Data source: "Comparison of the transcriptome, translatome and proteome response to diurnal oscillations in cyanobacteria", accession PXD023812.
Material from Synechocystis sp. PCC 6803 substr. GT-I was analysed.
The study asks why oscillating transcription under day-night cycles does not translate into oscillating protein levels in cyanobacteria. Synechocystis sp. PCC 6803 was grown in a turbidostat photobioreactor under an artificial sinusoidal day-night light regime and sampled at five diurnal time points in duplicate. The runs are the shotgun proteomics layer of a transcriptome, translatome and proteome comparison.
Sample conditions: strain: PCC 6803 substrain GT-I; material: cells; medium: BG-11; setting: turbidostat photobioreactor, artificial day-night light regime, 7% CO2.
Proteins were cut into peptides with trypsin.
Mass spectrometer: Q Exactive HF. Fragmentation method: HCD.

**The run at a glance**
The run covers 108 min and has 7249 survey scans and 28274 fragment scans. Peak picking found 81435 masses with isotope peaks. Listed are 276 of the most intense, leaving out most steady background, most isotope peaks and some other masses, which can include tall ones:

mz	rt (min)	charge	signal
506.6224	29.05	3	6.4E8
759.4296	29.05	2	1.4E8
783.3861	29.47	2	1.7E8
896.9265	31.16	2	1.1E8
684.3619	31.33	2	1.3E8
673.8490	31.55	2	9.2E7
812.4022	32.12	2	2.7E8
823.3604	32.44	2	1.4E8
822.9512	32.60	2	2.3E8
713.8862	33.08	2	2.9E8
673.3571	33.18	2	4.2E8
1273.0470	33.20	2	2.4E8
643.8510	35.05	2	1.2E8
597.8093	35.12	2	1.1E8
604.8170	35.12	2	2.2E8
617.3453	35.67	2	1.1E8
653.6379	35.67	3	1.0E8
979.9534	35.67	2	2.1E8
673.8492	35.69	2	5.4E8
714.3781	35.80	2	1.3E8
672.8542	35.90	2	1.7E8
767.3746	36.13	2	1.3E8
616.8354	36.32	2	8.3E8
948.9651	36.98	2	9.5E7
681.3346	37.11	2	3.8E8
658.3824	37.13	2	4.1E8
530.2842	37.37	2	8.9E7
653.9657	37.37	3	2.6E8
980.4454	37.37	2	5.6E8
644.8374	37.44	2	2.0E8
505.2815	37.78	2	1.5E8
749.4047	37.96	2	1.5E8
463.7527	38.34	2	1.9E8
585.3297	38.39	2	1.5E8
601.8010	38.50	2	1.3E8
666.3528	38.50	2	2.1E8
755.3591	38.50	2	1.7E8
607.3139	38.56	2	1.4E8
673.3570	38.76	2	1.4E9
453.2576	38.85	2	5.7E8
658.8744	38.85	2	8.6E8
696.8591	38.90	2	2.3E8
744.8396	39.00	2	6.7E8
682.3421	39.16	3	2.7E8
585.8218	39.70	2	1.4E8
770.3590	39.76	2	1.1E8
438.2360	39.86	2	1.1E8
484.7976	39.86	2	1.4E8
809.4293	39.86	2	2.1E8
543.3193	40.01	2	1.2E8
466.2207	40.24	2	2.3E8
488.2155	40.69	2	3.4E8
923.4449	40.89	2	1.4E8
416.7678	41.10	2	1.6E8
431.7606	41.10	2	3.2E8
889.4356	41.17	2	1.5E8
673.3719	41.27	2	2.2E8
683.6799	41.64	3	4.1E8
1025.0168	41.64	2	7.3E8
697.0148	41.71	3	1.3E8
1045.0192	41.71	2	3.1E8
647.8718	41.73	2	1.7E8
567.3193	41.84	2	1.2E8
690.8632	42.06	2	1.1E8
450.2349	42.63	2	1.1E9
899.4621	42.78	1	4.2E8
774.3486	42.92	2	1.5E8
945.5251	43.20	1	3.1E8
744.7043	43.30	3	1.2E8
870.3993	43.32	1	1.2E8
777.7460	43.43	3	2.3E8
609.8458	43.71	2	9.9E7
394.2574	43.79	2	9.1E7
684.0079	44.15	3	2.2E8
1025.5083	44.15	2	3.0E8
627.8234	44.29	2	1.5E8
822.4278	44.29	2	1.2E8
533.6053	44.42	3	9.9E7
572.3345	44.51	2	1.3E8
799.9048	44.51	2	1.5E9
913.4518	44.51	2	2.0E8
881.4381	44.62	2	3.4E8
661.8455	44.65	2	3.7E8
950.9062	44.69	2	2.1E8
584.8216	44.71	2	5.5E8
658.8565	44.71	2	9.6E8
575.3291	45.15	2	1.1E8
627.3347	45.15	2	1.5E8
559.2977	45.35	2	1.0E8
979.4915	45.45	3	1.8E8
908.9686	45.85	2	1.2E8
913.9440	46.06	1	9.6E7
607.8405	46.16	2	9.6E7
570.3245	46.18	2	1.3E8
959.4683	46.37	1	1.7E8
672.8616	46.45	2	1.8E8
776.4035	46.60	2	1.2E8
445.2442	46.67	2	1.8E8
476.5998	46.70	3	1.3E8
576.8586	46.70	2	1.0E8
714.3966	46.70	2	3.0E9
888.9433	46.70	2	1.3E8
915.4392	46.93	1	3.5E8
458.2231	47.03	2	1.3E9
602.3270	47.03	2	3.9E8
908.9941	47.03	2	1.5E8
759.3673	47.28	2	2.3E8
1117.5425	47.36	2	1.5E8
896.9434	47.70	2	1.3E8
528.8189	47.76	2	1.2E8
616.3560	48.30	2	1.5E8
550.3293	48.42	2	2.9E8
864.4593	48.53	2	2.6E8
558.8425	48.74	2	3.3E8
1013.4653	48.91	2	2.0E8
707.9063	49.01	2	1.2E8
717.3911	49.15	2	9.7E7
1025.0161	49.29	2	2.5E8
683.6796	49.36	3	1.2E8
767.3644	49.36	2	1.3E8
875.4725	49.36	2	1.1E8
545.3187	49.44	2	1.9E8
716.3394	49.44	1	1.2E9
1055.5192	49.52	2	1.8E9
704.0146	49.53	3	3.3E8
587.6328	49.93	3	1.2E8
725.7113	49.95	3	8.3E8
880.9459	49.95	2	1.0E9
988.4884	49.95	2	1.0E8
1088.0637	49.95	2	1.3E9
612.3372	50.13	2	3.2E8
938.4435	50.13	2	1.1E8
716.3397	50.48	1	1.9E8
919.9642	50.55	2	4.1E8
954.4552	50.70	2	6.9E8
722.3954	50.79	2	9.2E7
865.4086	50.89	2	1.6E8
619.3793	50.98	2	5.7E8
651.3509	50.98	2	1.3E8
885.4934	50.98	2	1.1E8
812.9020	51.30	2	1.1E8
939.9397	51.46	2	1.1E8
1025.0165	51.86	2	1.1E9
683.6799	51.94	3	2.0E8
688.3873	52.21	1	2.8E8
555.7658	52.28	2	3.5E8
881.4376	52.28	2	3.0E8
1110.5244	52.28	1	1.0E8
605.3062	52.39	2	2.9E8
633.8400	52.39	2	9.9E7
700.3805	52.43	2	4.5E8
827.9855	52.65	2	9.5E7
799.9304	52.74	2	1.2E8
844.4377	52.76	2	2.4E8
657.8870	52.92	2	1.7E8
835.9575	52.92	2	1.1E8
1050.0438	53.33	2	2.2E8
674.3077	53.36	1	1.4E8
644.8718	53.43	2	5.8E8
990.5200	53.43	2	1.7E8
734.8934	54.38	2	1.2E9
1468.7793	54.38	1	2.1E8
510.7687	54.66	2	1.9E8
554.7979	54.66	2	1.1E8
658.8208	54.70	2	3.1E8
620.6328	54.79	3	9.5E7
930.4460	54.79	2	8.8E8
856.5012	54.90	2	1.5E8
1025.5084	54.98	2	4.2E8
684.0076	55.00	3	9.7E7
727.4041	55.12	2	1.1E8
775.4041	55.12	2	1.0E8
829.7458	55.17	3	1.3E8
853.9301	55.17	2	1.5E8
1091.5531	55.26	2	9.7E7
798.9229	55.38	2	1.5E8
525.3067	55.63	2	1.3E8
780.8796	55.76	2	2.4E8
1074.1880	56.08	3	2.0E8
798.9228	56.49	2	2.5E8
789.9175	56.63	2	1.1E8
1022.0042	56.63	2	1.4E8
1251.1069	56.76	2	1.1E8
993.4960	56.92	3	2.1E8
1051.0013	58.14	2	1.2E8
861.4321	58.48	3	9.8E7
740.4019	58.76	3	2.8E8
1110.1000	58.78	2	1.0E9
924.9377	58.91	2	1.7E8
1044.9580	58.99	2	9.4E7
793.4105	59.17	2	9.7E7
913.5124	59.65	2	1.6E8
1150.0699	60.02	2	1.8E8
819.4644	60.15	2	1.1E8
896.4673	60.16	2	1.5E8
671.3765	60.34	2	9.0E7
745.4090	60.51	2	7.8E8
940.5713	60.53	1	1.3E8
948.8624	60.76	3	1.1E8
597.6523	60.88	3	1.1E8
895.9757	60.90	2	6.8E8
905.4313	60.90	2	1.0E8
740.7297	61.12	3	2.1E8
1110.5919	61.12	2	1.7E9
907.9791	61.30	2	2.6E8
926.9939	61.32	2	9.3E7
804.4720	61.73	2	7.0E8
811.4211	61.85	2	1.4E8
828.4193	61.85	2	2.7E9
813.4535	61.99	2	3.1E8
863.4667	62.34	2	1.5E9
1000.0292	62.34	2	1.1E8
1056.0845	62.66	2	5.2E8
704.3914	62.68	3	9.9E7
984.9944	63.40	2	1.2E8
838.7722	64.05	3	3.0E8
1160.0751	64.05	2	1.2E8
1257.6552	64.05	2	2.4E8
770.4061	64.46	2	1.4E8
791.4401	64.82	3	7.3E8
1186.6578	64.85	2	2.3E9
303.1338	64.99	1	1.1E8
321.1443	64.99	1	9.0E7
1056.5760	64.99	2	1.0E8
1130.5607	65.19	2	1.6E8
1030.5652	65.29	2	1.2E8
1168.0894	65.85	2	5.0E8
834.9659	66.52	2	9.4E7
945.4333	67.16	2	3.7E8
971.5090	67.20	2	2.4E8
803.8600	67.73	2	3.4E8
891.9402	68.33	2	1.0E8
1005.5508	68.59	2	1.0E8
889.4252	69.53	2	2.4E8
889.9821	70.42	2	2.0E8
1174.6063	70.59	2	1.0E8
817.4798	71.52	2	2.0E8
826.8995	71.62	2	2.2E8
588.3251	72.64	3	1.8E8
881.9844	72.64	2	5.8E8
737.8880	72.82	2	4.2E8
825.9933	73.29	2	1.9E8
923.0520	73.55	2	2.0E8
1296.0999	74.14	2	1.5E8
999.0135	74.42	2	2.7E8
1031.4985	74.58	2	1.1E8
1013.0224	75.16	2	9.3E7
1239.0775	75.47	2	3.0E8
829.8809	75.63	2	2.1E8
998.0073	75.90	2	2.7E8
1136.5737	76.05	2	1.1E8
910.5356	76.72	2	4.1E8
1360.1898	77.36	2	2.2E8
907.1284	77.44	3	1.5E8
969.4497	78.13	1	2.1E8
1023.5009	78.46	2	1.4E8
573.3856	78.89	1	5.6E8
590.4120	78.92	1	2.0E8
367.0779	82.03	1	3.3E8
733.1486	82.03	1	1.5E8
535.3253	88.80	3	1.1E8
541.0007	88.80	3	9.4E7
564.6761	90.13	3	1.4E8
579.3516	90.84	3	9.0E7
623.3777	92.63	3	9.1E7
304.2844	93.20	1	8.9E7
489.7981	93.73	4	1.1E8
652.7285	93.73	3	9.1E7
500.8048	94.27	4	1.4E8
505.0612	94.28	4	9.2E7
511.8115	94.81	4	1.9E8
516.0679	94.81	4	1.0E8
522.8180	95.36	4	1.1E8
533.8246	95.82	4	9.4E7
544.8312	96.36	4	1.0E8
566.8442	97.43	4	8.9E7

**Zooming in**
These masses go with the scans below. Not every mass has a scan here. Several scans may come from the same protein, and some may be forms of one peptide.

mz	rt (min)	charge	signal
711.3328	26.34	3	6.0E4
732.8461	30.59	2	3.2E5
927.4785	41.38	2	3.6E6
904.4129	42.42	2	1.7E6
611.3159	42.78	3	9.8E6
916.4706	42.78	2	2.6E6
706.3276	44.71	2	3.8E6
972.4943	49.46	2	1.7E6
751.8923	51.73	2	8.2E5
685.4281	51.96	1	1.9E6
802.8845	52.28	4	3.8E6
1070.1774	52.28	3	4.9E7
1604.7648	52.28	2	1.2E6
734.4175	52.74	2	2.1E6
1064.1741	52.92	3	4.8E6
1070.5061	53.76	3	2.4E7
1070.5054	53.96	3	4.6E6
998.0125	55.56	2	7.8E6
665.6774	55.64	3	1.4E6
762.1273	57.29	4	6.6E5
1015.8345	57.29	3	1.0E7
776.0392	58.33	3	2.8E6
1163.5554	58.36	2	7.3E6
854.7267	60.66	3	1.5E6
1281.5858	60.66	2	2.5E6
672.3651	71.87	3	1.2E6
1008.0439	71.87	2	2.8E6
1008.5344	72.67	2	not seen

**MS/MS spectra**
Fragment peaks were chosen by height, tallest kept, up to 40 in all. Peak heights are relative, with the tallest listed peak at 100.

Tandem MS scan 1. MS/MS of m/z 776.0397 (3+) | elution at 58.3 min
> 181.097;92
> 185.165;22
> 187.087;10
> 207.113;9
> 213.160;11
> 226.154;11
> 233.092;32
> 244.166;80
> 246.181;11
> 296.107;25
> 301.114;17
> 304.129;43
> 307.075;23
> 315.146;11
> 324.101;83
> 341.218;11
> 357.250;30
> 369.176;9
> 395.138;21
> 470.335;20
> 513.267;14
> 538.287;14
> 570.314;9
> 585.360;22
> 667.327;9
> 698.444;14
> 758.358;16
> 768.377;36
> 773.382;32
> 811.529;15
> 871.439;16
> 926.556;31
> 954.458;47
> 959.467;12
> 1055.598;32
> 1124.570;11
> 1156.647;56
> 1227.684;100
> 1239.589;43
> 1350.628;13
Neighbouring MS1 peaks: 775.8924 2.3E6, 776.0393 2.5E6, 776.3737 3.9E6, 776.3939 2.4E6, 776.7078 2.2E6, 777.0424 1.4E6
Interpreted peaks:
  954.46 y7
  1239.59 y10
  768.38 y6
  773.38 b7
  185.17 a2
  301.11 QGD internal
  513.27 b5
  538.29 y4
  1350.63 y11-NH3
  959.47 b8
  341.22 b3
  213.16 b2
  1124.57 y9
  246.18 y2
  667.33 y5
Interpretation: LVQGDPYWQN(deam)GIWTEYEVK
Estimated confidence: very high
Protein: Ssl2595 protein (ssl2595, P73587)

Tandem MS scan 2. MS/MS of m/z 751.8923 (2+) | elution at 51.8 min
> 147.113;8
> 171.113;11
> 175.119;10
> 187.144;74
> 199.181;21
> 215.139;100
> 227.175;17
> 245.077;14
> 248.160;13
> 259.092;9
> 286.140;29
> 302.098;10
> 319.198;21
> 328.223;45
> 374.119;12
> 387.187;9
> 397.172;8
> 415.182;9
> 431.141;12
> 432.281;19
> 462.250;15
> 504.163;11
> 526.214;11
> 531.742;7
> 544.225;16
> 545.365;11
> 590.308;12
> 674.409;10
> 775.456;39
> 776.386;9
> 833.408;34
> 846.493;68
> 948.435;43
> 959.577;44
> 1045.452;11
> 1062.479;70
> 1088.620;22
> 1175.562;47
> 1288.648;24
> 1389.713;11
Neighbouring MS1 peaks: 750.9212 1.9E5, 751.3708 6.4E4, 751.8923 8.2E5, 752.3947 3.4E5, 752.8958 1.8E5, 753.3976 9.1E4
Interpreted peaks:
  215.14 b2
  187.14 a2
  1062.48 y9
  1175.56 y10
  328.22 b3
  948.44 y8
  833.41 y7
  1288.65 y11
  199.18 II-CO internal
  227.18 II internal
  462.25 y4
  590.31 y5
  1045.45 y9-NH3
  175.12 y1
  776.39 y6
  531.74 y9^2+
Interpretation: TIILNN(deam)GWQGMVR
Estimated confidence: very high
Protein: Acetolactate synthase (ilvG, P73913)

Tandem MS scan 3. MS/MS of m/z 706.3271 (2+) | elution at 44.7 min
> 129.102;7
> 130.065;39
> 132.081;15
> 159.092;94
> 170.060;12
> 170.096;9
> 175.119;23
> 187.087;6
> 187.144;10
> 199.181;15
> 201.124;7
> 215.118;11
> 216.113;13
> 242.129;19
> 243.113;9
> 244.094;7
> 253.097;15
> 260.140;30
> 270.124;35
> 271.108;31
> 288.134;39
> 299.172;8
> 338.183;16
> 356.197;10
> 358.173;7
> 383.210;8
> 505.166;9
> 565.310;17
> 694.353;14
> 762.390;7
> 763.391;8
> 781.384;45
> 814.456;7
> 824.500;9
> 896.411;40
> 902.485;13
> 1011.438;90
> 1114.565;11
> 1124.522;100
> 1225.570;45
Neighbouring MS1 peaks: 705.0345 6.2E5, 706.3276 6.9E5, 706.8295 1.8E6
Interpreted peaks:
  1124.52 y9
  159.09 imm. W
  1011.44 y8
  1225.57 y10
  781.38 y6
  896.41 y7
  288.13 b2
  270.12 b2-H2O
  260.14 a2
  175.12 y1
  565.31 y4
  338.18 y2
  694.35 y5
  383.21 b3-H2O
  244.09 EN internal
Interpretation: WTIDDSENLYR
Estimated confidence: very high
Protein: Biosynthetic arginine decarboxylase 1 (speA1, P74576)

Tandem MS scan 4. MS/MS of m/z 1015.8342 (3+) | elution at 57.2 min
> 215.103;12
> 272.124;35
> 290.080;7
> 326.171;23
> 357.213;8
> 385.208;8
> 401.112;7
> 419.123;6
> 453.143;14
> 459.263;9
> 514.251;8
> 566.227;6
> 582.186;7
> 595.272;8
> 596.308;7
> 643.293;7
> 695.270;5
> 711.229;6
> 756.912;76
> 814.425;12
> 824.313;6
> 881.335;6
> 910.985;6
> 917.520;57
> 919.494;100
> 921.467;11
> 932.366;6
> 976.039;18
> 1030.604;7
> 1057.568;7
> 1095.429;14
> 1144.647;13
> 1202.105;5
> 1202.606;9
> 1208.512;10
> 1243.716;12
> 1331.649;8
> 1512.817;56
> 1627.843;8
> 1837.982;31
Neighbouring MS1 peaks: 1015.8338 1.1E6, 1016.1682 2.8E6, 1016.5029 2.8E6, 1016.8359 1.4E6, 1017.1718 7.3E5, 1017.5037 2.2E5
Interpreted peaks:
  919.49 y17^2+
  756.91 y14^2+
  917.52 y8
  1512.82 y14
  272.12 b3
  1837.98 y17
  326.17 PLD internal
  976.04 y18^2+
  1095.43 b9
  453.14 C(cam)EY internal
  1144.65 y10
  1243.72 y11
  215.10 b2
  814.43 y15^2+
  1208.51 b10
  459.26 y8^2+
  1202.61 y21^2+ 13C
  385.21 b4
  1627.84 y15
  357.21 a4
  595.27 PLDPGD internal
  514.25 b5
  1057.57 y19^2+
  643.29 b6
  401.11 EEC(cam)-H2O internal
  290.08 EC(cam) internal
  1030.60 y9
  582.19 EC(cam)EY internal
  910.99 y17-NH3^2+
  932.37 b8
  419.12 EEC(cam) internal
  566.23 C(cam)EYI internal
  1202.11 y21^2+
Interpretation: DVGLEEC(cam)EYIPLDPGDVNLPGYRPTVK
Estimated confidence: very high
Protein: Acetolactate synthase (ilvG, P73913)

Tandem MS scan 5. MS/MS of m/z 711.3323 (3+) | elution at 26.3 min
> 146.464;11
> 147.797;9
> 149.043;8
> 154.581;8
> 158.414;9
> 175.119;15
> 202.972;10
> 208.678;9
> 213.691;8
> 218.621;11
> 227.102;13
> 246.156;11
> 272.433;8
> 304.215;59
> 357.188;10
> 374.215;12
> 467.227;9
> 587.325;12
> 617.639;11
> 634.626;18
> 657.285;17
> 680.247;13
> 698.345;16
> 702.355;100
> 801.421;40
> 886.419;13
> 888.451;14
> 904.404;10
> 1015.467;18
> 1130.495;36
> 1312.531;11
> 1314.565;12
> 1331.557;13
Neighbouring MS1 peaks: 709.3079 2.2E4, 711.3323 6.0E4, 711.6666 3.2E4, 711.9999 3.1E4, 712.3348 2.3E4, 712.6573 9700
Interpreted peaks:
  702.36 y6
  801.42 y7
  1130.50 b10
  1015.47 b9
  657.29 b12-H2O^2+
  698.35 b6
  175.12 y1
  888.45 y8
  227.10 b2
  886.42 b8
  1331.56 b12
  587.33 y5
  374.22 y3
  246.16 y2
  357.19 y3-NH3
Interpretation: (+26)-EAVRTDSTEDNSVDNVQAR
Estimated confidence: high
Protein: Protein translocase subunit SecE (secE, P38382)

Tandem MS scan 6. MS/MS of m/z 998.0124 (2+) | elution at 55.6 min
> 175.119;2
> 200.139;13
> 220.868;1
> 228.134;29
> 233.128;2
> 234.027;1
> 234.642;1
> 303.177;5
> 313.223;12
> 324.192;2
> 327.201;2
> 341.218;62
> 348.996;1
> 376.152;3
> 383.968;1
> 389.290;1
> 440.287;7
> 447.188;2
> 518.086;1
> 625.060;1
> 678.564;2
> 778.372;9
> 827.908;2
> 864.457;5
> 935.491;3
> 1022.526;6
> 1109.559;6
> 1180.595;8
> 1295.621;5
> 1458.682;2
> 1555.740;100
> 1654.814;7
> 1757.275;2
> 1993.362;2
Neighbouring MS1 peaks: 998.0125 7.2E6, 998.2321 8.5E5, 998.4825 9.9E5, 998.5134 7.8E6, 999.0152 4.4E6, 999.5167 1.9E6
Interpreted peaks:
  1555.74 y14
  341.22 b3
  228.13 b2
  200.14 a2
  313.22 a3
  778.37 y14^2+
  1180.60 y11
  440.29 b4
  1654.81 y15
  1022.53 y9
  1109.56 y10
  864.46 y7
  1295.62 y12
  376.15 PYD internal
  935.49 y8
  827.91 y15^2+
  447.19 PYDA internal
  324.19 b3-NH3
  1458.68 y13
  175.12 y1
Interpretation: NLLVPYDASSAGNYLIER
Estimated confidence: very high
Protein: Slr0670 protein (slr0670, P72937)

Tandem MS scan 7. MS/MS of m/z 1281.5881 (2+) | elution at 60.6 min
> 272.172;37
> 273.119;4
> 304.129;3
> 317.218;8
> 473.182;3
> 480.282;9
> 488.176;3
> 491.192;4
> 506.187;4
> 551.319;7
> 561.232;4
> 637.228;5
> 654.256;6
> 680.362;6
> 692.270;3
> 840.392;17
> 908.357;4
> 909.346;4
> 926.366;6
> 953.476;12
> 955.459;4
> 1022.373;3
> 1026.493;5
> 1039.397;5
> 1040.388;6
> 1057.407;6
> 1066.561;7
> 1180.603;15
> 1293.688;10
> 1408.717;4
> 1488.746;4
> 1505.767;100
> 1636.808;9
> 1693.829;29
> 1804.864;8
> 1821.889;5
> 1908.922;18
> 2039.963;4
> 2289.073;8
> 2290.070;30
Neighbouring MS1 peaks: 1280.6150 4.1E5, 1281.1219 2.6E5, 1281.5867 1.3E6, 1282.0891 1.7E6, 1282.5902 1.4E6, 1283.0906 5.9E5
Interpreted peaks:
  1505.77 y13
  1693.83 y15
  1908.92 y17
  840.39 y7
  1180.60 y10
  953.48 y8
  1293.69 y11
  1636.81 y14
  480.28 y4
  1804.86 y16-NH3
  317.22 y3
  1066.56 y9
  551.32 y5
  680.36 y6
  926.37 b9
  654.26 b6
  1057.41 b10
  1040.39 b10-NH3
  1821.89 y16
  1039.40 b10-H2O
  637.23 b6-NH3
  909.35 b9-NH3
  1408.72 y12
  2039.96 y18
  273.12 ASN internal
  908.36 b9-H2O
  506.19 b5-NH3
  1488.75 y13-NH3
  304.13 b3-H2O
Interpretation: YSASNMSQGMPDINLLC(cam)EAYGIK
Estimated confidence: very high
Protein: Acetolactate synthase (ilvG, P73913)

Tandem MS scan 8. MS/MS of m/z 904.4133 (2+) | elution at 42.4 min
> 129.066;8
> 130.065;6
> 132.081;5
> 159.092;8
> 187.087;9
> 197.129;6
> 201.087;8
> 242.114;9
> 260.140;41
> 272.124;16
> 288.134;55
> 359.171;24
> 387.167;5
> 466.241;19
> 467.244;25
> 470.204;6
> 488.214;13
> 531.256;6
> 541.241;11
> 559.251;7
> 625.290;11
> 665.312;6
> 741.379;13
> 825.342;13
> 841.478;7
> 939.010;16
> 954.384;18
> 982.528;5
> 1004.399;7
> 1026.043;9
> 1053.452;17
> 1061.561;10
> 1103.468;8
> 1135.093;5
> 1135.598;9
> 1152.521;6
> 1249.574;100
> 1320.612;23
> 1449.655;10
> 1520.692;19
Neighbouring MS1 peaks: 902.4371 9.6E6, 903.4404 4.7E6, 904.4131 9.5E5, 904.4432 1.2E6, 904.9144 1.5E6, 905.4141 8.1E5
Interpreted peaks:
  1249.57 y10
  288.13 b2
  260.14 a2
  359.17 b3
  1320.61 y11
  1520.69 y13
  954.38 y7
  1053.45 y8
  272.12 AEA internal
  825.34 y6
  488.21 b4
  541.24 b5-H2O
  625.29 y10^2+
  1449.66 y12
  201.09 AE internal
  159.09 imm. W
  559.25 b5
  665.31 y5
  531.26 a5
  470.20 b4-H2O
  1152.52 y9
  197.13 PV internal
  387.17 WAE internal
Interpretation: TWAEAPVVEC(cam)C(cam)QMVK
Estimated confidence: very high
Protein: Sll0645 protein (sll0645, P72952)

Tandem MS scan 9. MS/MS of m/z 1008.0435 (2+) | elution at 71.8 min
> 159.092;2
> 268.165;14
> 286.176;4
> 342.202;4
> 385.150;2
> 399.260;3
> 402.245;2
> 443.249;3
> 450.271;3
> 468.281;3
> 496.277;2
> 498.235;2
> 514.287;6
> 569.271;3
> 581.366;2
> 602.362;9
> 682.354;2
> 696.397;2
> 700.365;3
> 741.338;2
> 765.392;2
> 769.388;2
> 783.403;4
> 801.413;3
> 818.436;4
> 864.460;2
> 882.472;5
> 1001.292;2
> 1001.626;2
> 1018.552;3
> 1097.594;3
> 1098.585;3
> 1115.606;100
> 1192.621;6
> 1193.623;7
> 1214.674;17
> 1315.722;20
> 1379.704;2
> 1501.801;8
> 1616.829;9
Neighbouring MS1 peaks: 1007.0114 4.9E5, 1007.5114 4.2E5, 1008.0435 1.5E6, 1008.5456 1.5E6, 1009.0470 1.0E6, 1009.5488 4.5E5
Interpreted peaks:
  1115.61 y10
  1315.72 y12
  1214.67 y11
  268.17 b3-H2O
  602.36 y5
  1616.83 y14
  1501.80 y13
  514.29 b5
  882.47 b8-H2O
  286.18 b3
  783.40 b7-H2O
  342.20 LLD internal
  818.44 y7
  700.37 b6
  1098.59 y10-NH3
  399.26 b4
  1018.55 y9
  801.41 b7
  1097.59 y10-H2O
  443.25 TLLD internal
  496.28 b5-H2O
  402.25 y3
  682.35 b6-H2O
  159.09 imm. W
Interpretation: ATLLDWTVPSLTDSILNR
Estimated confidence: very high
Protein: Slr0670 protein (slr0670, P72937)

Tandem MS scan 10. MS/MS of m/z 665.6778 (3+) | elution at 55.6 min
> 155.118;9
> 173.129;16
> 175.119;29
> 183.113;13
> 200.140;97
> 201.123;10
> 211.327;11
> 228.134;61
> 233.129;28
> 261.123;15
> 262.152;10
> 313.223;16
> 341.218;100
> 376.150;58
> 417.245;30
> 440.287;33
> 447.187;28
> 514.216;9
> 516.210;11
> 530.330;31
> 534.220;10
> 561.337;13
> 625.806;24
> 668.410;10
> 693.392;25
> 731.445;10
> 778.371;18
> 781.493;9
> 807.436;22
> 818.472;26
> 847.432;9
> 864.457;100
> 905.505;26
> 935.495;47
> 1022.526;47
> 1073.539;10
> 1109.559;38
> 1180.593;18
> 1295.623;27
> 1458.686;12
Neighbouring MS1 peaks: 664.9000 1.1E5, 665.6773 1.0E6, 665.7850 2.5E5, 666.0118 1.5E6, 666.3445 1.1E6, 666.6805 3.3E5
The same neutral mass as scan 6, at another charge and at about the same time. Shared peaks include that scan's y7, y8, y9, y10, y11, y12, y13 and y14^2+.
Interpreted peaks:
  341.22 b3
  864.46 y7
  200.14 a2
  228.13 b2
  376.15 PYD internal
  935.50 y8
  1022.53 y9
  1109.56 y10
  440.29 b4
  530.33 y4
  417.25 y3
  175.12 y1
  447.19 PYDA internal
  233.13 PY-CO internal
  1295.62 y12
  693.39 y5
  807.44 y6
  1180.59 y11
  778.37 y14^2+
  313.22 a3
  261.12 PY internal
  1458.69 y13
  534.22 PYDAS internal
  847.43 y7-NH3
Interpretation: NLLVPYDASSAGNYLIER
Estimated confidence: very high
Protein: Slr0670 protein (slr0670, P72937)

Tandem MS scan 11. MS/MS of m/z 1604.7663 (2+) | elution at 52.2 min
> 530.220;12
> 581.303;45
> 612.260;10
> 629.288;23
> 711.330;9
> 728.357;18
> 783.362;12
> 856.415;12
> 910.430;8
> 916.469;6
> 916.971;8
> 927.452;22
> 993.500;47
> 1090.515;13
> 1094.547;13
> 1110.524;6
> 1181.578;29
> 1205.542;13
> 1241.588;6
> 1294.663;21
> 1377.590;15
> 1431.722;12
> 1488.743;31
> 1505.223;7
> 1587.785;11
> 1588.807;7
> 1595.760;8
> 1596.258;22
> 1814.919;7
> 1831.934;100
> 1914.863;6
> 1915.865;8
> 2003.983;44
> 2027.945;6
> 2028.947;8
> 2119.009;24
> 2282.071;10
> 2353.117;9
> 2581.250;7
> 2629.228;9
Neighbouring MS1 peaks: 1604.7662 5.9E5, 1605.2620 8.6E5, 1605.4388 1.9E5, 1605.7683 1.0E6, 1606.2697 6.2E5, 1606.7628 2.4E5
Interpreted peaks:
  1831.93 y17
  993.50 y9
  581.30 y5
  2003.98 y19
  1488.74 y14
  1181.58 y11
  2119.01 y20
  629.29 b6
  927.45 b9
  1596.26 precursor-NH3^2+
  1294.66 y12
  728.36 b7
  1377.59 b13
  1090.52 b10
  1094.55 y10
  1205.54 b11
  783.36 y7
  530.22 b5
  856.42 b8
  1431.72 y13
  612.26 b6-NH3
  2282.07 y21
  711.33 b7-NH3
  2353.12 y22
  910.43 b9-NH3
  2028.95 b19 13C
  916.97 y17^2+ 13C
  1915.87 b18 13C
  1595.76 precursor-H2O^2+
  1814.92 y17-NH3
  1914.86 b18
  916.47 y17^2+
  2027.95 b19
Interpretation: AESNQVVQAYN(deam)GDPFVGHLSTPISDSAFTR
Estimated confidence: very high
Protein: Photosystem I reaction center subunit XI (psaL, P37277)

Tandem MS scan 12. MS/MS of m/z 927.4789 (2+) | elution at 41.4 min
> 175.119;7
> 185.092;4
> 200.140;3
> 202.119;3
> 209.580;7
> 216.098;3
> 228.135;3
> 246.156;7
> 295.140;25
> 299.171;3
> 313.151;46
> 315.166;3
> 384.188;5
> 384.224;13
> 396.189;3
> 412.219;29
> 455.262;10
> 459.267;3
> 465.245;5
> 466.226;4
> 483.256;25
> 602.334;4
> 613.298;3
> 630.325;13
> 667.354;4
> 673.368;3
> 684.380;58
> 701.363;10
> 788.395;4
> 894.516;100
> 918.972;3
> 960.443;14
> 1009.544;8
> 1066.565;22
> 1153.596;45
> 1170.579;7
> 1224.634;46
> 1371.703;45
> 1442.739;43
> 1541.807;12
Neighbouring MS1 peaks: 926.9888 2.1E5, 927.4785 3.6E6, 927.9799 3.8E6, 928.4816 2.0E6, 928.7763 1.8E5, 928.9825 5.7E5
Interpreted peaks:
  313.15 b3
  295.14 b3-H2O
  1541.81 y12
  175.12 y1
  185.09 b2
  918.97 precursor-NH3^2+
Interpretation: SPQWMSKVGLEWLHR
Estimated confidence: high
Protein: Slr5055 protein (slr5055, Q6ZES5)

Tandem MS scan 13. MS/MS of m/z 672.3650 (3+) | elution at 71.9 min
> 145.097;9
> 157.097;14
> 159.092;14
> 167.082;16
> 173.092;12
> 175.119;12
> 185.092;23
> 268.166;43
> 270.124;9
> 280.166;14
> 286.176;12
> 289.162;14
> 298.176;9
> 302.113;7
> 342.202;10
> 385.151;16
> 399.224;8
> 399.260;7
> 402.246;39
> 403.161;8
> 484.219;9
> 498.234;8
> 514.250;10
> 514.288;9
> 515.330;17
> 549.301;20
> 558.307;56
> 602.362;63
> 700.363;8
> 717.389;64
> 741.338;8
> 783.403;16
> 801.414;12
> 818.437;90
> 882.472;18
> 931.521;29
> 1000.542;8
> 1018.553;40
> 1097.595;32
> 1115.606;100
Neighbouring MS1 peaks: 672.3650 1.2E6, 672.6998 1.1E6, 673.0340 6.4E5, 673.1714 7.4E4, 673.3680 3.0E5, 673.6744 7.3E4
The same neutral mass as scan 9, at another charge and at about the same time. The peaks in common include that scan's b5, b6, b7, y3, y5, y7, y9 and y10.
Interpreted peaks:
  1115.61 y10
  818.44 y7
  717.39 y6
  602.36 y5
  558.31 y10^2+
  268.17 b3-H2O
  1018.55 y9
  402.25 y3
  1097.60 y10-H2O
  931.52 y8
  185.09 PS internal
  549.30 y10-H2O^2+
  882.47 b8-H2O
  515.33 y4
  783.40 b7-H2O
  385.15 DWT-H2O internal
  167.08 PS-H2O internal
  289.16 y2
  280.17 TVP-H2O internal
  159.09 imm. W
  157.10 PS-CO internal
  801.41 b7
  175.12 y1
  173.09 b2
  286.18 b3
  342.20 LLD internal
  514.25 PSLTD internal
  514.29 b5
  145.10 a2
  298.18 TVP internal
  403.16 DWT internal
  700.36 b6
  399.22 PSLT internal
  1000.54 y9-H2O
  302.11 DW internal
  399.26 b4
Interpretation: ATLLDWTVPSLTDSILNR
Estimated confidence: very high
Protein: Slr0670 protein (slr0670, P72937)

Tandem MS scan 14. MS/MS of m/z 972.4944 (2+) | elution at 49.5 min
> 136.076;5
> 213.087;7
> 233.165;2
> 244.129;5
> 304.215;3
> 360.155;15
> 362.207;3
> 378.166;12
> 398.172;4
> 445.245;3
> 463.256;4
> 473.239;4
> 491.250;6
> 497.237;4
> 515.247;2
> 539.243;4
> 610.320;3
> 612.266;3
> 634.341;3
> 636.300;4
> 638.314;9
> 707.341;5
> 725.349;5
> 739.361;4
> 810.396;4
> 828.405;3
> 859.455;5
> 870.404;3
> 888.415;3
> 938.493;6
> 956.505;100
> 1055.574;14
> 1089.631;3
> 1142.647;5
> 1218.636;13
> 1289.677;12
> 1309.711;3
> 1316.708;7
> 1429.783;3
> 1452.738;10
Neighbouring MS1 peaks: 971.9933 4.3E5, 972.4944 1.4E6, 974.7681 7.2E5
Interpreted peaks:
  956.51 y9
  360.16 b3-H2O
  1055.57 y10
  1218.64 y11
  1289.68 y12
  378.17 b3
  1452.74 y13
  638.31 PPQSEV internal
  213.09 b2-H2O
  938.49 y9-H2O
  491.25 b4
  859.46 y8
  725.35 b6
  707.34 b6-H2O
  136.08 imm. Y
  497.24 YAYV internal
  539.24 PPQSE internal
  636.30 b5-H2O
  473.24 b4-H2O
  398.17 YAY internal
  463.26 a4
  888.42 b7
  634.34 y6
  362.21 TFI internal
  870.40 b7-H2O
Interpretation: ETFIYAYVPPQSEVTAK via the M+1 peak
Estimated confidence: very high
Protein: Sll0645 protein (sll0645, P72952)

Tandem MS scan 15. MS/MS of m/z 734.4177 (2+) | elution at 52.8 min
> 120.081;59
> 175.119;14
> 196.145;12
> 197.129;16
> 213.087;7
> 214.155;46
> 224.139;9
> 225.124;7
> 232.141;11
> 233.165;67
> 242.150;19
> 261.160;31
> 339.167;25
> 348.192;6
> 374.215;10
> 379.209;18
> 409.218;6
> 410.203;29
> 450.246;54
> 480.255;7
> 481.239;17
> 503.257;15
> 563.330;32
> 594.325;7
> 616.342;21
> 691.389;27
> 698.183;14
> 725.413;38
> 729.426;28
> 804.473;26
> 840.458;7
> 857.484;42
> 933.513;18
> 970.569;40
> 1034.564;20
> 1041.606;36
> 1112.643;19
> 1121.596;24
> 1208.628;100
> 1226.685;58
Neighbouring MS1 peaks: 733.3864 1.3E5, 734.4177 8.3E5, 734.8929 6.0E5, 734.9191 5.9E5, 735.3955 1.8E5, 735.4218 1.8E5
Interpreted peaks:
  1226.69 y11
  214.16 a2
  857.48 y7
  970.57 y8
  725.41 precursor-H2O^2+
  1041.61 y9
  410.20 b4-NH3
  729.43 y6
  339.17 b3-NH3
  616.34 y5
  242.15 b2
  1112.64 y10
  481.24 b5-NH3
  503.26 y4
  175.12 y1
  374.22 y3
  224.14 b2-H2O
  225.12 b2-NH3
  840.46 y7-NH3
  594.33 b6-NH3
  480.26 b5-H2O
  409.22 b4-H2O
Interpretation: QINAALQLLEQAR
Estimated confidence: very high
Protein: Acetolactate synthase (ilvG, P73913)
Probably mixed in: FLSSTELQIAFGR [z=2] - y2 232.14, b2 261.16, b3 348.19, y3 379.21, y4 450.25, y5 563.33, y6 691.39, y7 804.47, y8 933.51, y9 1034.56, y10 1121.60, y11 1208.63

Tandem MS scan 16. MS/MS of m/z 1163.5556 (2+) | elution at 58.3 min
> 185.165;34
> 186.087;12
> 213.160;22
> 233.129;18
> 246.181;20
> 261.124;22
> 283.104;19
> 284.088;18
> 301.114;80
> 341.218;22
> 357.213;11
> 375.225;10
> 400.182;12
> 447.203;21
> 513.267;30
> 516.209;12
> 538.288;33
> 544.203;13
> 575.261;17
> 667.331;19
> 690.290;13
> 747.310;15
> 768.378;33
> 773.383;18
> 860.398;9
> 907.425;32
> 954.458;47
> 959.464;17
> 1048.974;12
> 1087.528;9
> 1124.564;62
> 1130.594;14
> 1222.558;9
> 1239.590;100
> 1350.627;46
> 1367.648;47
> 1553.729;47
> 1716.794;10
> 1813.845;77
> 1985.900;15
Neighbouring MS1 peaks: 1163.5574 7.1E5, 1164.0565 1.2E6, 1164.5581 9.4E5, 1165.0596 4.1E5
Same neutral mass as scan 1, in a different charge state and at about the same time. Recurring here: scan 1's b8, y2, y4, y5, y6, y7, y9 and y10.
Interpreted peaks:
  1239.59 y10
  301.11 QGD internal
  1813.85 y14
  1124.56 y9
  1367.65 y11
  954.46 y7
  1553.73 y12
  1350.63 y11-NH3
  185.17 a2
  538.29 y4
  768.38 y6
  907.43 y14^2+
  513.27 b5
  341.22 b3
  261.12 PY internal
  213.16 b2
  447.20 PYW internal
  246.18 y2
  667.33 y5
  773.38 b7
  233.13 PY-CO internal
  575.26 PYWQ internal
  959.46 b8
  1985.90 y16
  747.31 PYWQN(deam)G internal
  690.29 PYWQN(deam) internal
  186.09 QG internal
  1048.97 y17-NH3^2+
  400.18 VQGD internal
  357.21 y3-H2O
  1716.79 y13
  375.23 y3
  1222.56 y10-NH3
  1087.53 b9
Interpretation: LVQGDPYWQN(deam)GIWTEYEVK
Estimated confidence: very high
Protein: Ssl2595 protein (ssl2595, P73587)

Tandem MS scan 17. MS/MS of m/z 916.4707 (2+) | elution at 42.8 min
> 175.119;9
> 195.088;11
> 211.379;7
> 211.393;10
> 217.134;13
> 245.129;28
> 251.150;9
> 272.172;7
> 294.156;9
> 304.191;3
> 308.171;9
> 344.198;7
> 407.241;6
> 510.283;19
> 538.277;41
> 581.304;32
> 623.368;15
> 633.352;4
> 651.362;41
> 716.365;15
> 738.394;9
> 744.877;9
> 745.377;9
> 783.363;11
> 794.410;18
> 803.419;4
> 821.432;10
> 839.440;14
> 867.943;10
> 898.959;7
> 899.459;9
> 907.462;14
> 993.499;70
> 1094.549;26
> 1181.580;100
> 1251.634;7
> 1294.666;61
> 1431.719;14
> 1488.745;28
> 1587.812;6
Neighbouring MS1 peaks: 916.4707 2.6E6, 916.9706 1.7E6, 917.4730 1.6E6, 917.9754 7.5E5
Against scan 11, the neutral mass is about 1376.59 Da lighter. Shared peaks include that scan's y5, y7, y9, y10, y11, y12, y13 and y14. Shifted by that mass: that scan's b18 to 538.28 (b5 here), b19 to 651.36 (b6 here).
Interpreted peaks:
  1181.58 y11
  993.50 y9
  1294.67 y12
  651.36 b6
  538.28 b5
  581.30 y5
  1488.75 y14
  245.13 b2
  1094.55 y10
  510.28 a5
  794.41 y15^2+
  716.37 y13^2+
  623.37 a6
  907.46 precursor-H2O^2+
  1431.72 y13
  839.44 b8
  217.13 a2
  783.36 y7
  195.09 GH internal
  867.94 y16^2+
  821.43 b8-H2O
  745.38 y14^2+ 13C
  738.39 b7
  175.12 y1
  294.16 VGH internal
  308.17 GHL internal
  251.15 HL internal
  744.88 y14^2+
  344.20 b3
  1251.63 b12
  1587.81 y15
  407.24 VGHL internal
  633.35 b6-H2O
Interpretation: PFVGHLSTPISDSAFTR
Estimated confidence: very high
Protein: Photosystem I reaction center subunit XI (psaL, P37277)

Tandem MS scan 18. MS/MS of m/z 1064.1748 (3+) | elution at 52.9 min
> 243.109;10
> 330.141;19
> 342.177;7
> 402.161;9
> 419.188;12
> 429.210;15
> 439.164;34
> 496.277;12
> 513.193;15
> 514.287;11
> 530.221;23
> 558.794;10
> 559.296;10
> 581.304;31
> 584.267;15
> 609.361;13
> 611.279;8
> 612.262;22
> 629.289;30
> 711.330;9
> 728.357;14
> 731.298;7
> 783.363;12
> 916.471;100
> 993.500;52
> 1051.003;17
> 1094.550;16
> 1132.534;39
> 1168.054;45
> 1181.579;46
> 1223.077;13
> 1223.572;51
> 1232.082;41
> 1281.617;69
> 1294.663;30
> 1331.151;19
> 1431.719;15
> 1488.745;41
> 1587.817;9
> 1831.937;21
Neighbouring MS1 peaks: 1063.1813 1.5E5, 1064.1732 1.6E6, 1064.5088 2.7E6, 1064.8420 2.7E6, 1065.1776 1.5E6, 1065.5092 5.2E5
Against scan 11, the neutral mass is about 18.02 Da lighter. Shared peaks include scan 11's y9, y10, y11, y12, y13, y14, y17 and y17^2+.
Interpreted peaks:
  916.47 y17^2+
  1281.62 y24^2+
  993.50 y9
  1223.57 y23-NH3^2+
  1181.58 y11
  1168.05 y22^2+
  1488.75 y14
  1232.08 y23^2+
  1132.53 y21^2+
  581.30 y5
  629.29 b6
  1294.66 y12
  530.22 b5
  612.26 b6-NH3
  1831.94 y17
  1331.15 y25^2+
  330.14 SNQ internal
  1051.00 y20^2+
  1094.55 y10
  1431.72 y13
  429.21 SNQV internal
  513.19 b5-NH3
  728.36 b7
  1223.08 y23-H2O^2+
  783.36 y7
  243.11 NQ internal
  711.33 b7-NH3
  402.16 b4
  1587.82 y15
  611.28 b6-H2O
  342.18 NQV internal
Interpretation: AESNQVVQAYN(-nh3)GDPFVGHLSTPISDSAFTR
Estimated confidence: moderate
Protein: Photosystem I reaction center subunit XI (psaL, P37277), if the peptide is right

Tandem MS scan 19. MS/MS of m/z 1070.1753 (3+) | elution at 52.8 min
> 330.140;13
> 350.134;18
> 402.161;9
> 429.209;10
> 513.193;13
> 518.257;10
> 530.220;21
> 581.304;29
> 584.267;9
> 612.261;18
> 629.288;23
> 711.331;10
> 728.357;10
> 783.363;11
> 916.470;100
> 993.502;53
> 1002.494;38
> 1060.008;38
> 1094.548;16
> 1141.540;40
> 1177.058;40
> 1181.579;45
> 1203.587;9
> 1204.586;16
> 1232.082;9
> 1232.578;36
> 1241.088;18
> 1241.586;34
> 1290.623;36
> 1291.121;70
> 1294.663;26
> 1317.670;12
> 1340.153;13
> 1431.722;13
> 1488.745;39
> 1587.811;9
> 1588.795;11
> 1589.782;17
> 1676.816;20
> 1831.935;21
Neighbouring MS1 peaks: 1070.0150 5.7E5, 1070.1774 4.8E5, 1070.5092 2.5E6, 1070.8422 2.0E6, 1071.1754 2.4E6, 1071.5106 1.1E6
The same neutral mass as scan 11, in a different charge state. Recurring here: scan 11's y9, y10, y11, y12, y13, y14, y17 and y17^2+.
Interpreted peaks:
  916.47 y17^2+
  1291.12 y24^2+ 13C
  993.50 y9
  1181.58 y11
  1177.06 y22^2+
  1141.54 y21^2+
  1488.75 y14
  1060.01 y20^2+
  1002.49 y19^2+
  1290.62 y24^2+
  1232.58 y23-NH3^2+
  1241.59 y23^2+ 13C
  581.30 y5
  1294.66 y12
  629.29 b6
  1831.94 y17
  530.22 b5
  350.13 AYN(deam) internal
  612.26 b6-NH3
  1241.09 y23^2+
  1094.55 y10
  1204.59 b23-H2O^2+
  1340.15 y25^2+
  513.19 b5-NH3
  330.14 SNQ internal
  1431.72 y13
  783.36 y7
  728.36 b7
  429.21 SNQV internal
  711.33 b7-NH3
  402.16 b4
  1232.08 y23-H2O^2+
  1587.81 y15
Interpretation: AESNQVVQAYN(deam)GDPFVGHLSTPISDSAFTR
Estimated confidence: very high
Protein: Photosystem I reaction center subunit XI (psaL, P37277)

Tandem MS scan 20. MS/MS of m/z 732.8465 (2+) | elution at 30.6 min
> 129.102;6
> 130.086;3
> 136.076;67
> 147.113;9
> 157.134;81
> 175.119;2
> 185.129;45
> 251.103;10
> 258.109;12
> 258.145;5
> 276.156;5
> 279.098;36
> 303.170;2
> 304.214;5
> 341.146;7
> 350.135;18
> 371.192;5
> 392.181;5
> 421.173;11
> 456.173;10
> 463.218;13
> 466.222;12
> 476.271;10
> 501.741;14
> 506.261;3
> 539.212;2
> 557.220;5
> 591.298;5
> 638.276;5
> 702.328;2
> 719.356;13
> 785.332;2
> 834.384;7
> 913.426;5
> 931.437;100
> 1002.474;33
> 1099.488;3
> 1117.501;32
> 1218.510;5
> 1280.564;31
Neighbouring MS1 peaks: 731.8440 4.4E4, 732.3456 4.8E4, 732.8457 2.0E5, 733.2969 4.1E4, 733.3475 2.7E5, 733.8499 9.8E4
Interpreted peaks:
  931.44 y8
  157.13 a2
  136.08 imm. Y
  185.13 b2
  279.10 YD internal
  1002.47 y9
  1117.50 y10
  1280.56 y11
  350.14 YDA internal
  501.74 y9^2+
  719.36 y6
  463.22 b4
  466.22 y8^2+
  476.27 y4
  456.17 PDQD internal
  251.10 YD-CO internal
  147.11 y1
  834.38 y7
  341.15 PDQ internal
  129.10 y1-H2O
  591.30 y5
  258.15 y2-H2O
  913.43 y8-H2O
  392.18 IYD internal
  557.22 PDQDT internal
  276.16 y2
  1099.49 y10-H2O
  130.09 y1-NH3
  702.33 y6-NH3
Interpretation: AIYDAPDQDTVEK
Estimated confidence: very high
Protein: Ssl2595 protein (ssl2595, P73587)

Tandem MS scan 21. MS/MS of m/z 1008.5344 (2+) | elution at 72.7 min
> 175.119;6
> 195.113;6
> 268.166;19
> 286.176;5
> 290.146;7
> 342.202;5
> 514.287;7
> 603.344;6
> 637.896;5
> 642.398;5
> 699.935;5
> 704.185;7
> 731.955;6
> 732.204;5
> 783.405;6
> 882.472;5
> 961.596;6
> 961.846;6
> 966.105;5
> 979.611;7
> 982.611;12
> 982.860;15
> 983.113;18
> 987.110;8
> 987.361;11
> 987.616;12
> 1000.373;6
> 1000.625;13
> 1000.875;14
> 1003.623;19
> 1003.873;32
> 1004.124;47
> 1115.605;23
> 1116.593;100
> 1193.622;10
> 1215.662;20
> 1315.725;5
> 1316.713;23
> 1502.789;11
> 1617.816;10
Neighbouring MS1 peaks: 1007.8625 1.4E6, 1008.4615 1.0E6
Against scan 13, the neutral mass is about 0.98 Da heavier. Recurring here: that scan's b3, b5 and y1. Moved by the same mass: scan 13's y2 to 290.15, y5 to 603.34, y10 to 1116.59.
Interpreted peaks:
  1116.59 y10
  1316.71 y12
  1215.66 y11
  268.17 b3-H2O
  1502.79 y13
  1617.82 y14
  290.15 y2
  514.29 b5
  603.34 y5
  175.12 y1
  783.41 b7-H2O
  882.47 b8-H2O
  342.20 LLD internal
  286.18 b3
Interpretation: ATLLDWTVPSLTDSILN(deam)R
Estimated confidence: very high
Protein: Slr0670 protein (slr0670, P72937)

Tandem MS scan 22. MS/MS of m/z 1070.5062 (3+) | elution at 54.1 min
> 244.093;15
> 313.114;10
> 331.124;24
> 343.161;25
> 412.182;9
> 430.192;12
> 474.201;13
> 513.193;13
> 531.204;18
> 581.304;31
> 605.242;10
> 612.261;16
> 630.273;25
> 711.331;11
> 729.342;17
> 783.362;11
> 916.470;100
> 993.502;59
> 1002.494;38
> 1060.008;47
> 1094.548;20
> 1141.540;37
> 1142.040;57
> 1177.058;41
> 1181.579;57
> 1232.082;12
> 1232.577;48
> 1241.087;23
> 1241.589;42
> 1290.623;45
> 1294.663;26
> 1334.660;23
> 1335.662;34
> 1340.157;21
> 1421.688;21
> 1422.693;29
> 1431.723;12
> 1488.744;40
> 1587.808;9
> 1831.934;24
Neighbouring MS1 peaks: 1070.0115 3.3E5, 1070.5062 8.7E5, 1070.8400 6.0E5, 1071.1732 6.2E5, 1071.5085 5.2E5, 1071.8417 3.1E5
Against scan 11, the neutral mass is about 0.98 Da heavier. The peaks in common include scan 11's y9, y10, y11, y12, y13, y14, y17 and y17^2+. Shifted by that mass: that scan's b5 to 531.20, b6 to 630.27, b7 to 729.34.
Interpreted peaks:
  916.47 y17^2+
  993.50 y9
  1181.58 y11
  1142.04 y21^2+ 13C
  1232.58 y23-NH3^2+
  1060.01 y20^2+
  1290.62 y24^2+
  1241.59 y23^2+ 13C
  1177.06 y22^2+
  1488.74 y14
  1002.49 y19^2+
  1141.54 y21^2+
  581.30 y5
  1294.66 y12
  630.27 b6
  343.16 N(deam)QV internal
  331.12 SN(deam)Q internal
  1831.93 y17
  1241.09 y23^2+
  1340.16 y25^2+
  1094.55 y10
  531.20 b5
  729.34 b7
  612.26 b6-H2O
  244.09 N(deam)Q internal
  513.19 b5-H2O
  1232.08 y23-H2O^2+
  1431.72 y13
  430.19 SN(deam)QV internal
  711.33 b7-H2O
  783.36 y7
  313.11 SN(deam)Q-H2O internal
  1587.81 y15
Interpretation: AESN(deam)QVVQAYN(deam)GDPFVGHLSTPISDSAFTR
Estimated confidence: moderate
Other possibilities: AESNQ(deam)VVQAYN(deam)GDPFVGHLSTPISDSAFTR - very low
Protein: Photosystem I reaction center subunit XI (psaL, P37277)

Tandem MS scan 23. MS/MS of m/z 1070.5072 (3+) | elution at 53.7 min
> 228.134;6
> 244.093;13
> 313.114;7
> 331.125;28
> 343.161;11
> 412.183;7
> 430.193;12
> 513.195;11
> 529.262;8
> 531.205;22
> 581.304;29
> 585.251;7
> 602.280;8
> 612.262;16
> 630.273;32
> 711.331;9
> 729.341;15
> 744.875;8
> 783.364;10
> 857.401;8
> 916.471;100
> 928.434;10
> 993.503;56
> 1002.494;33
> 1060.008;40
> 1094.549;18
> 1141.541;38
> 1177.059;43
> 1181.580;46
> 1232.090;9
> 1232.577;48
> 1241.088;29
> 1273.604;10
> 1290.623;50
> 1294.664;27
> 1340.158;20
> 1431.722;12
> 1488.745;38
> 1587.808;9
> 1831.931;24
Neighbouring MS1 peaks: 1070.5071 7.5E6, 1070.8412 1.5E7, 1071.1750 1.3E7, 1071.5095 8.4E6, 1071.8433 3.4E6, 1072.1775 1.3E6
Compared with scan 11, this peptide measures about 0.98 Da heavier. Shared peaks include scan 11's y9, y10, y11, y12, y13, y14, y17 and y17^2+. Shifted by that mass: scan 11's b5 to 531.21, b6 to 630.27, b7 to 729.34, b8 to 857.40, b9 to 928.43.
Interpreted peaks:
  916.47 y17^2+
  993.50 y9
  1290.62 y24^2+
  1232.58 y23-NH3^2+
  1181.58 y11
  1177.06 y22^2+
  1060.01 y20^2+
  1488.75 y14
  1141.54 y21^2+
  1002.49 y19^2+
  630.27 b6
  1241.09 y23^2+
  581.30 y5
  331.13 SN(deam)Q internal
  1294.66 y12
  1831.93 y17
  531.21 b5
  1340.16 y25^2+
  1094.55 y10
  612.26 b6-H2O
  729.34 b7
  244.09 N(deam)Q internal
  430.19 SN(deam)QV internal
  1431.72 y13
  343.16 N(deam)QV internal
  513.20 b5-H2O
  928.43 b9
  783.36 y7
  711.33 b7-H2O
  1232.09 y23-H2O^2+
  1587.81 y15
  857.40 b8
  602.28 a6
  744.88 y14^2+
  313.11 SN(deam)Q-H2O internal
  228.13 QV internal
Interpretation: AESN(deam)QVVQAYN(deam)GDPFVGHLSTPISDSAFTR
Estimated confidence: moderate
Other possibilities: AESNQ(deam)VVQAYN(deam)GDPFVGHLSTPISDSAFTR - very low
Protein: Photosystem I reaction center subunit XI (psaL, P37277)

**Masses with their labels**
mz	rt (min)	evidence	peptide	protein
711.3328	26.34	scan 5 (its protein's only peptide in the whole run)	(+26)-EAVRTDSTEDNSVDNVQAR	secE (rests on one peptide)
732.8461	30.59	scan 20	AIYDAPDQDTVEK	Ssl2595 protein (P73587)
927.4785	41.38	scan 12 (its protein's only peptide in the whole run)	SPQWMSKVGLEWLHR	Slr5055 protein (Q6ZES5) (rests on one peptide)
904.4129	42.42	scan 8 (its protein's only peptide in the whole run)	TWAEAPVVEC(cam)C(cam)QMVK	Sll0645 protein (P72952) (rests on one peptide)
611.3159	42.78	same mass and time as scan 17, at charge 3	PFVGHLSTPISDSAFTR	psaL
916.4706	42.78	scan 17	PFVGHLSTPISDSAFTR	psaL
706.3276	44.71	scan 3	WTIDDSENLYR	speA1
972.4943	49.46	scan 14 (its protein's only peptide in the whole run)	ETFIYAYVPPQSEVTAK via the M+1 peak	Sll0645 protein (P72952) (rests on one peptide)
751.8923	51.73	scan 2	TIILNN(deam)GWQGMVR	ilvG
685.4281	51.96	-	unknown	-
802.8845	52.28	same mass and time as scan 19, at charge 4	AESNQVVQAYN(deam)GDPFVGHLSTPISDSAFTR	psaL
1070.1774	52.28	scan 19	AESNQVVQAYN(deam)GDPFVGHLSTPISDSAFTR	psaL
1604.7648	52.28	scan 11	AESNQVVQAYN(deam)GDPFVGHLSTPISDSAFTR	psaL
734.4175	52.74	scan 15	QINAALQLLEQAR	ilvG
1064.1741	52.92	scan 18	AESNQVVQAYN(-nh3)GDPFVGHLSTPISDSAFTR (uncertain)	psaL, if the peptide is right
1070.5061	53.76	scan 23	AESN(deam)QVVQAYN(deam)GDPFVGHLSTPISDSAFTR (site uncertain)	psaL
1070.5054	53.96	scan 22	AESN(deam)QVVQAYN(deam)GDPFVGHLSTPISDSAFTR (site uncertain)	psaL
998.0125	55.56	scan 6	NLLVPYDASSAGNYLIER	Slr0670 protein (P72937)
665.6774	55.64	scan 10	NLLVPYDASSAGNYLIER	Slr0670 protein (P72937)
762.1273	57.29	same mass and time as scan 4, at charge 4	DVGLEEC(cam)EYIPLDPGDVNLPGYRPTVK	ilvG
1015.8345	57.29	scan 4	DVGLEEC(cam)EYIPLDPGDVNLPGYRPTVK	ilvG
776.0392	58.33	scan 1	LVQGDPYWQN(deam)GIWTEYEVK	Ssl2595 protein (P73587)
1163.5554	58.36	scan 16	LVQGDPYWQN(deam)GIWTEYEVK	Ssl2595 protein (P73587)
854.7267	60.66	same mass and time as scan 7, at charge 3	YSASNMSQGMPDINLLC(cam)EAYGIK	ilvG
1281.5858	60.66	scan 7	YSASNMSQGMPDINLLC(cam)EAYGIK	ilvG
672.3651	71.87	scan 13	ATLLDWTVPSLTDSILNR	Slr0670 protein (P72937)
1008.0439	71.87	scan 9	ATLLDWTVPSLTDSILNR	Slr0670 protein (P72937)
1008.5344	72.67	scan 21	ATLLDWTVPSLTDSILN(deam)R	Slr0670 protein (P72937)

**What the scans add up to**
- Scans 1, 16 and 20: 2 peptides of Ssl2595 protein (ssl2595, P73587). These scans cover residues 52-83 of its 89 residues.
- Scans 2, 4, 7 and 15: 4 peptides of Acetolactate synthase (ilvG, P73913). These scans cover residues 184-210, 215-227, 488-500 and 511-533 of its 621 residues.
- Scans 6, 9, 10, 13 and 21: 2 peptides of Slr0670 protein (slr0670, P72937). These scans cover residues 156-173 and 262-279 of its 291 residues.
- Scans 8 and 14: 2 peptides of Sll0645 protein (sll0645, P72952). These scans cover residues 98-114 and 235-249 of its 255 residues.
- Scans 11, 17, 19, 22 and 23: 2 peptides of Photosystem I reaction center subunit XI (psaL, P37277). These scans cover residues 2-31 of its 157 residues. Scan 18 may belong here too.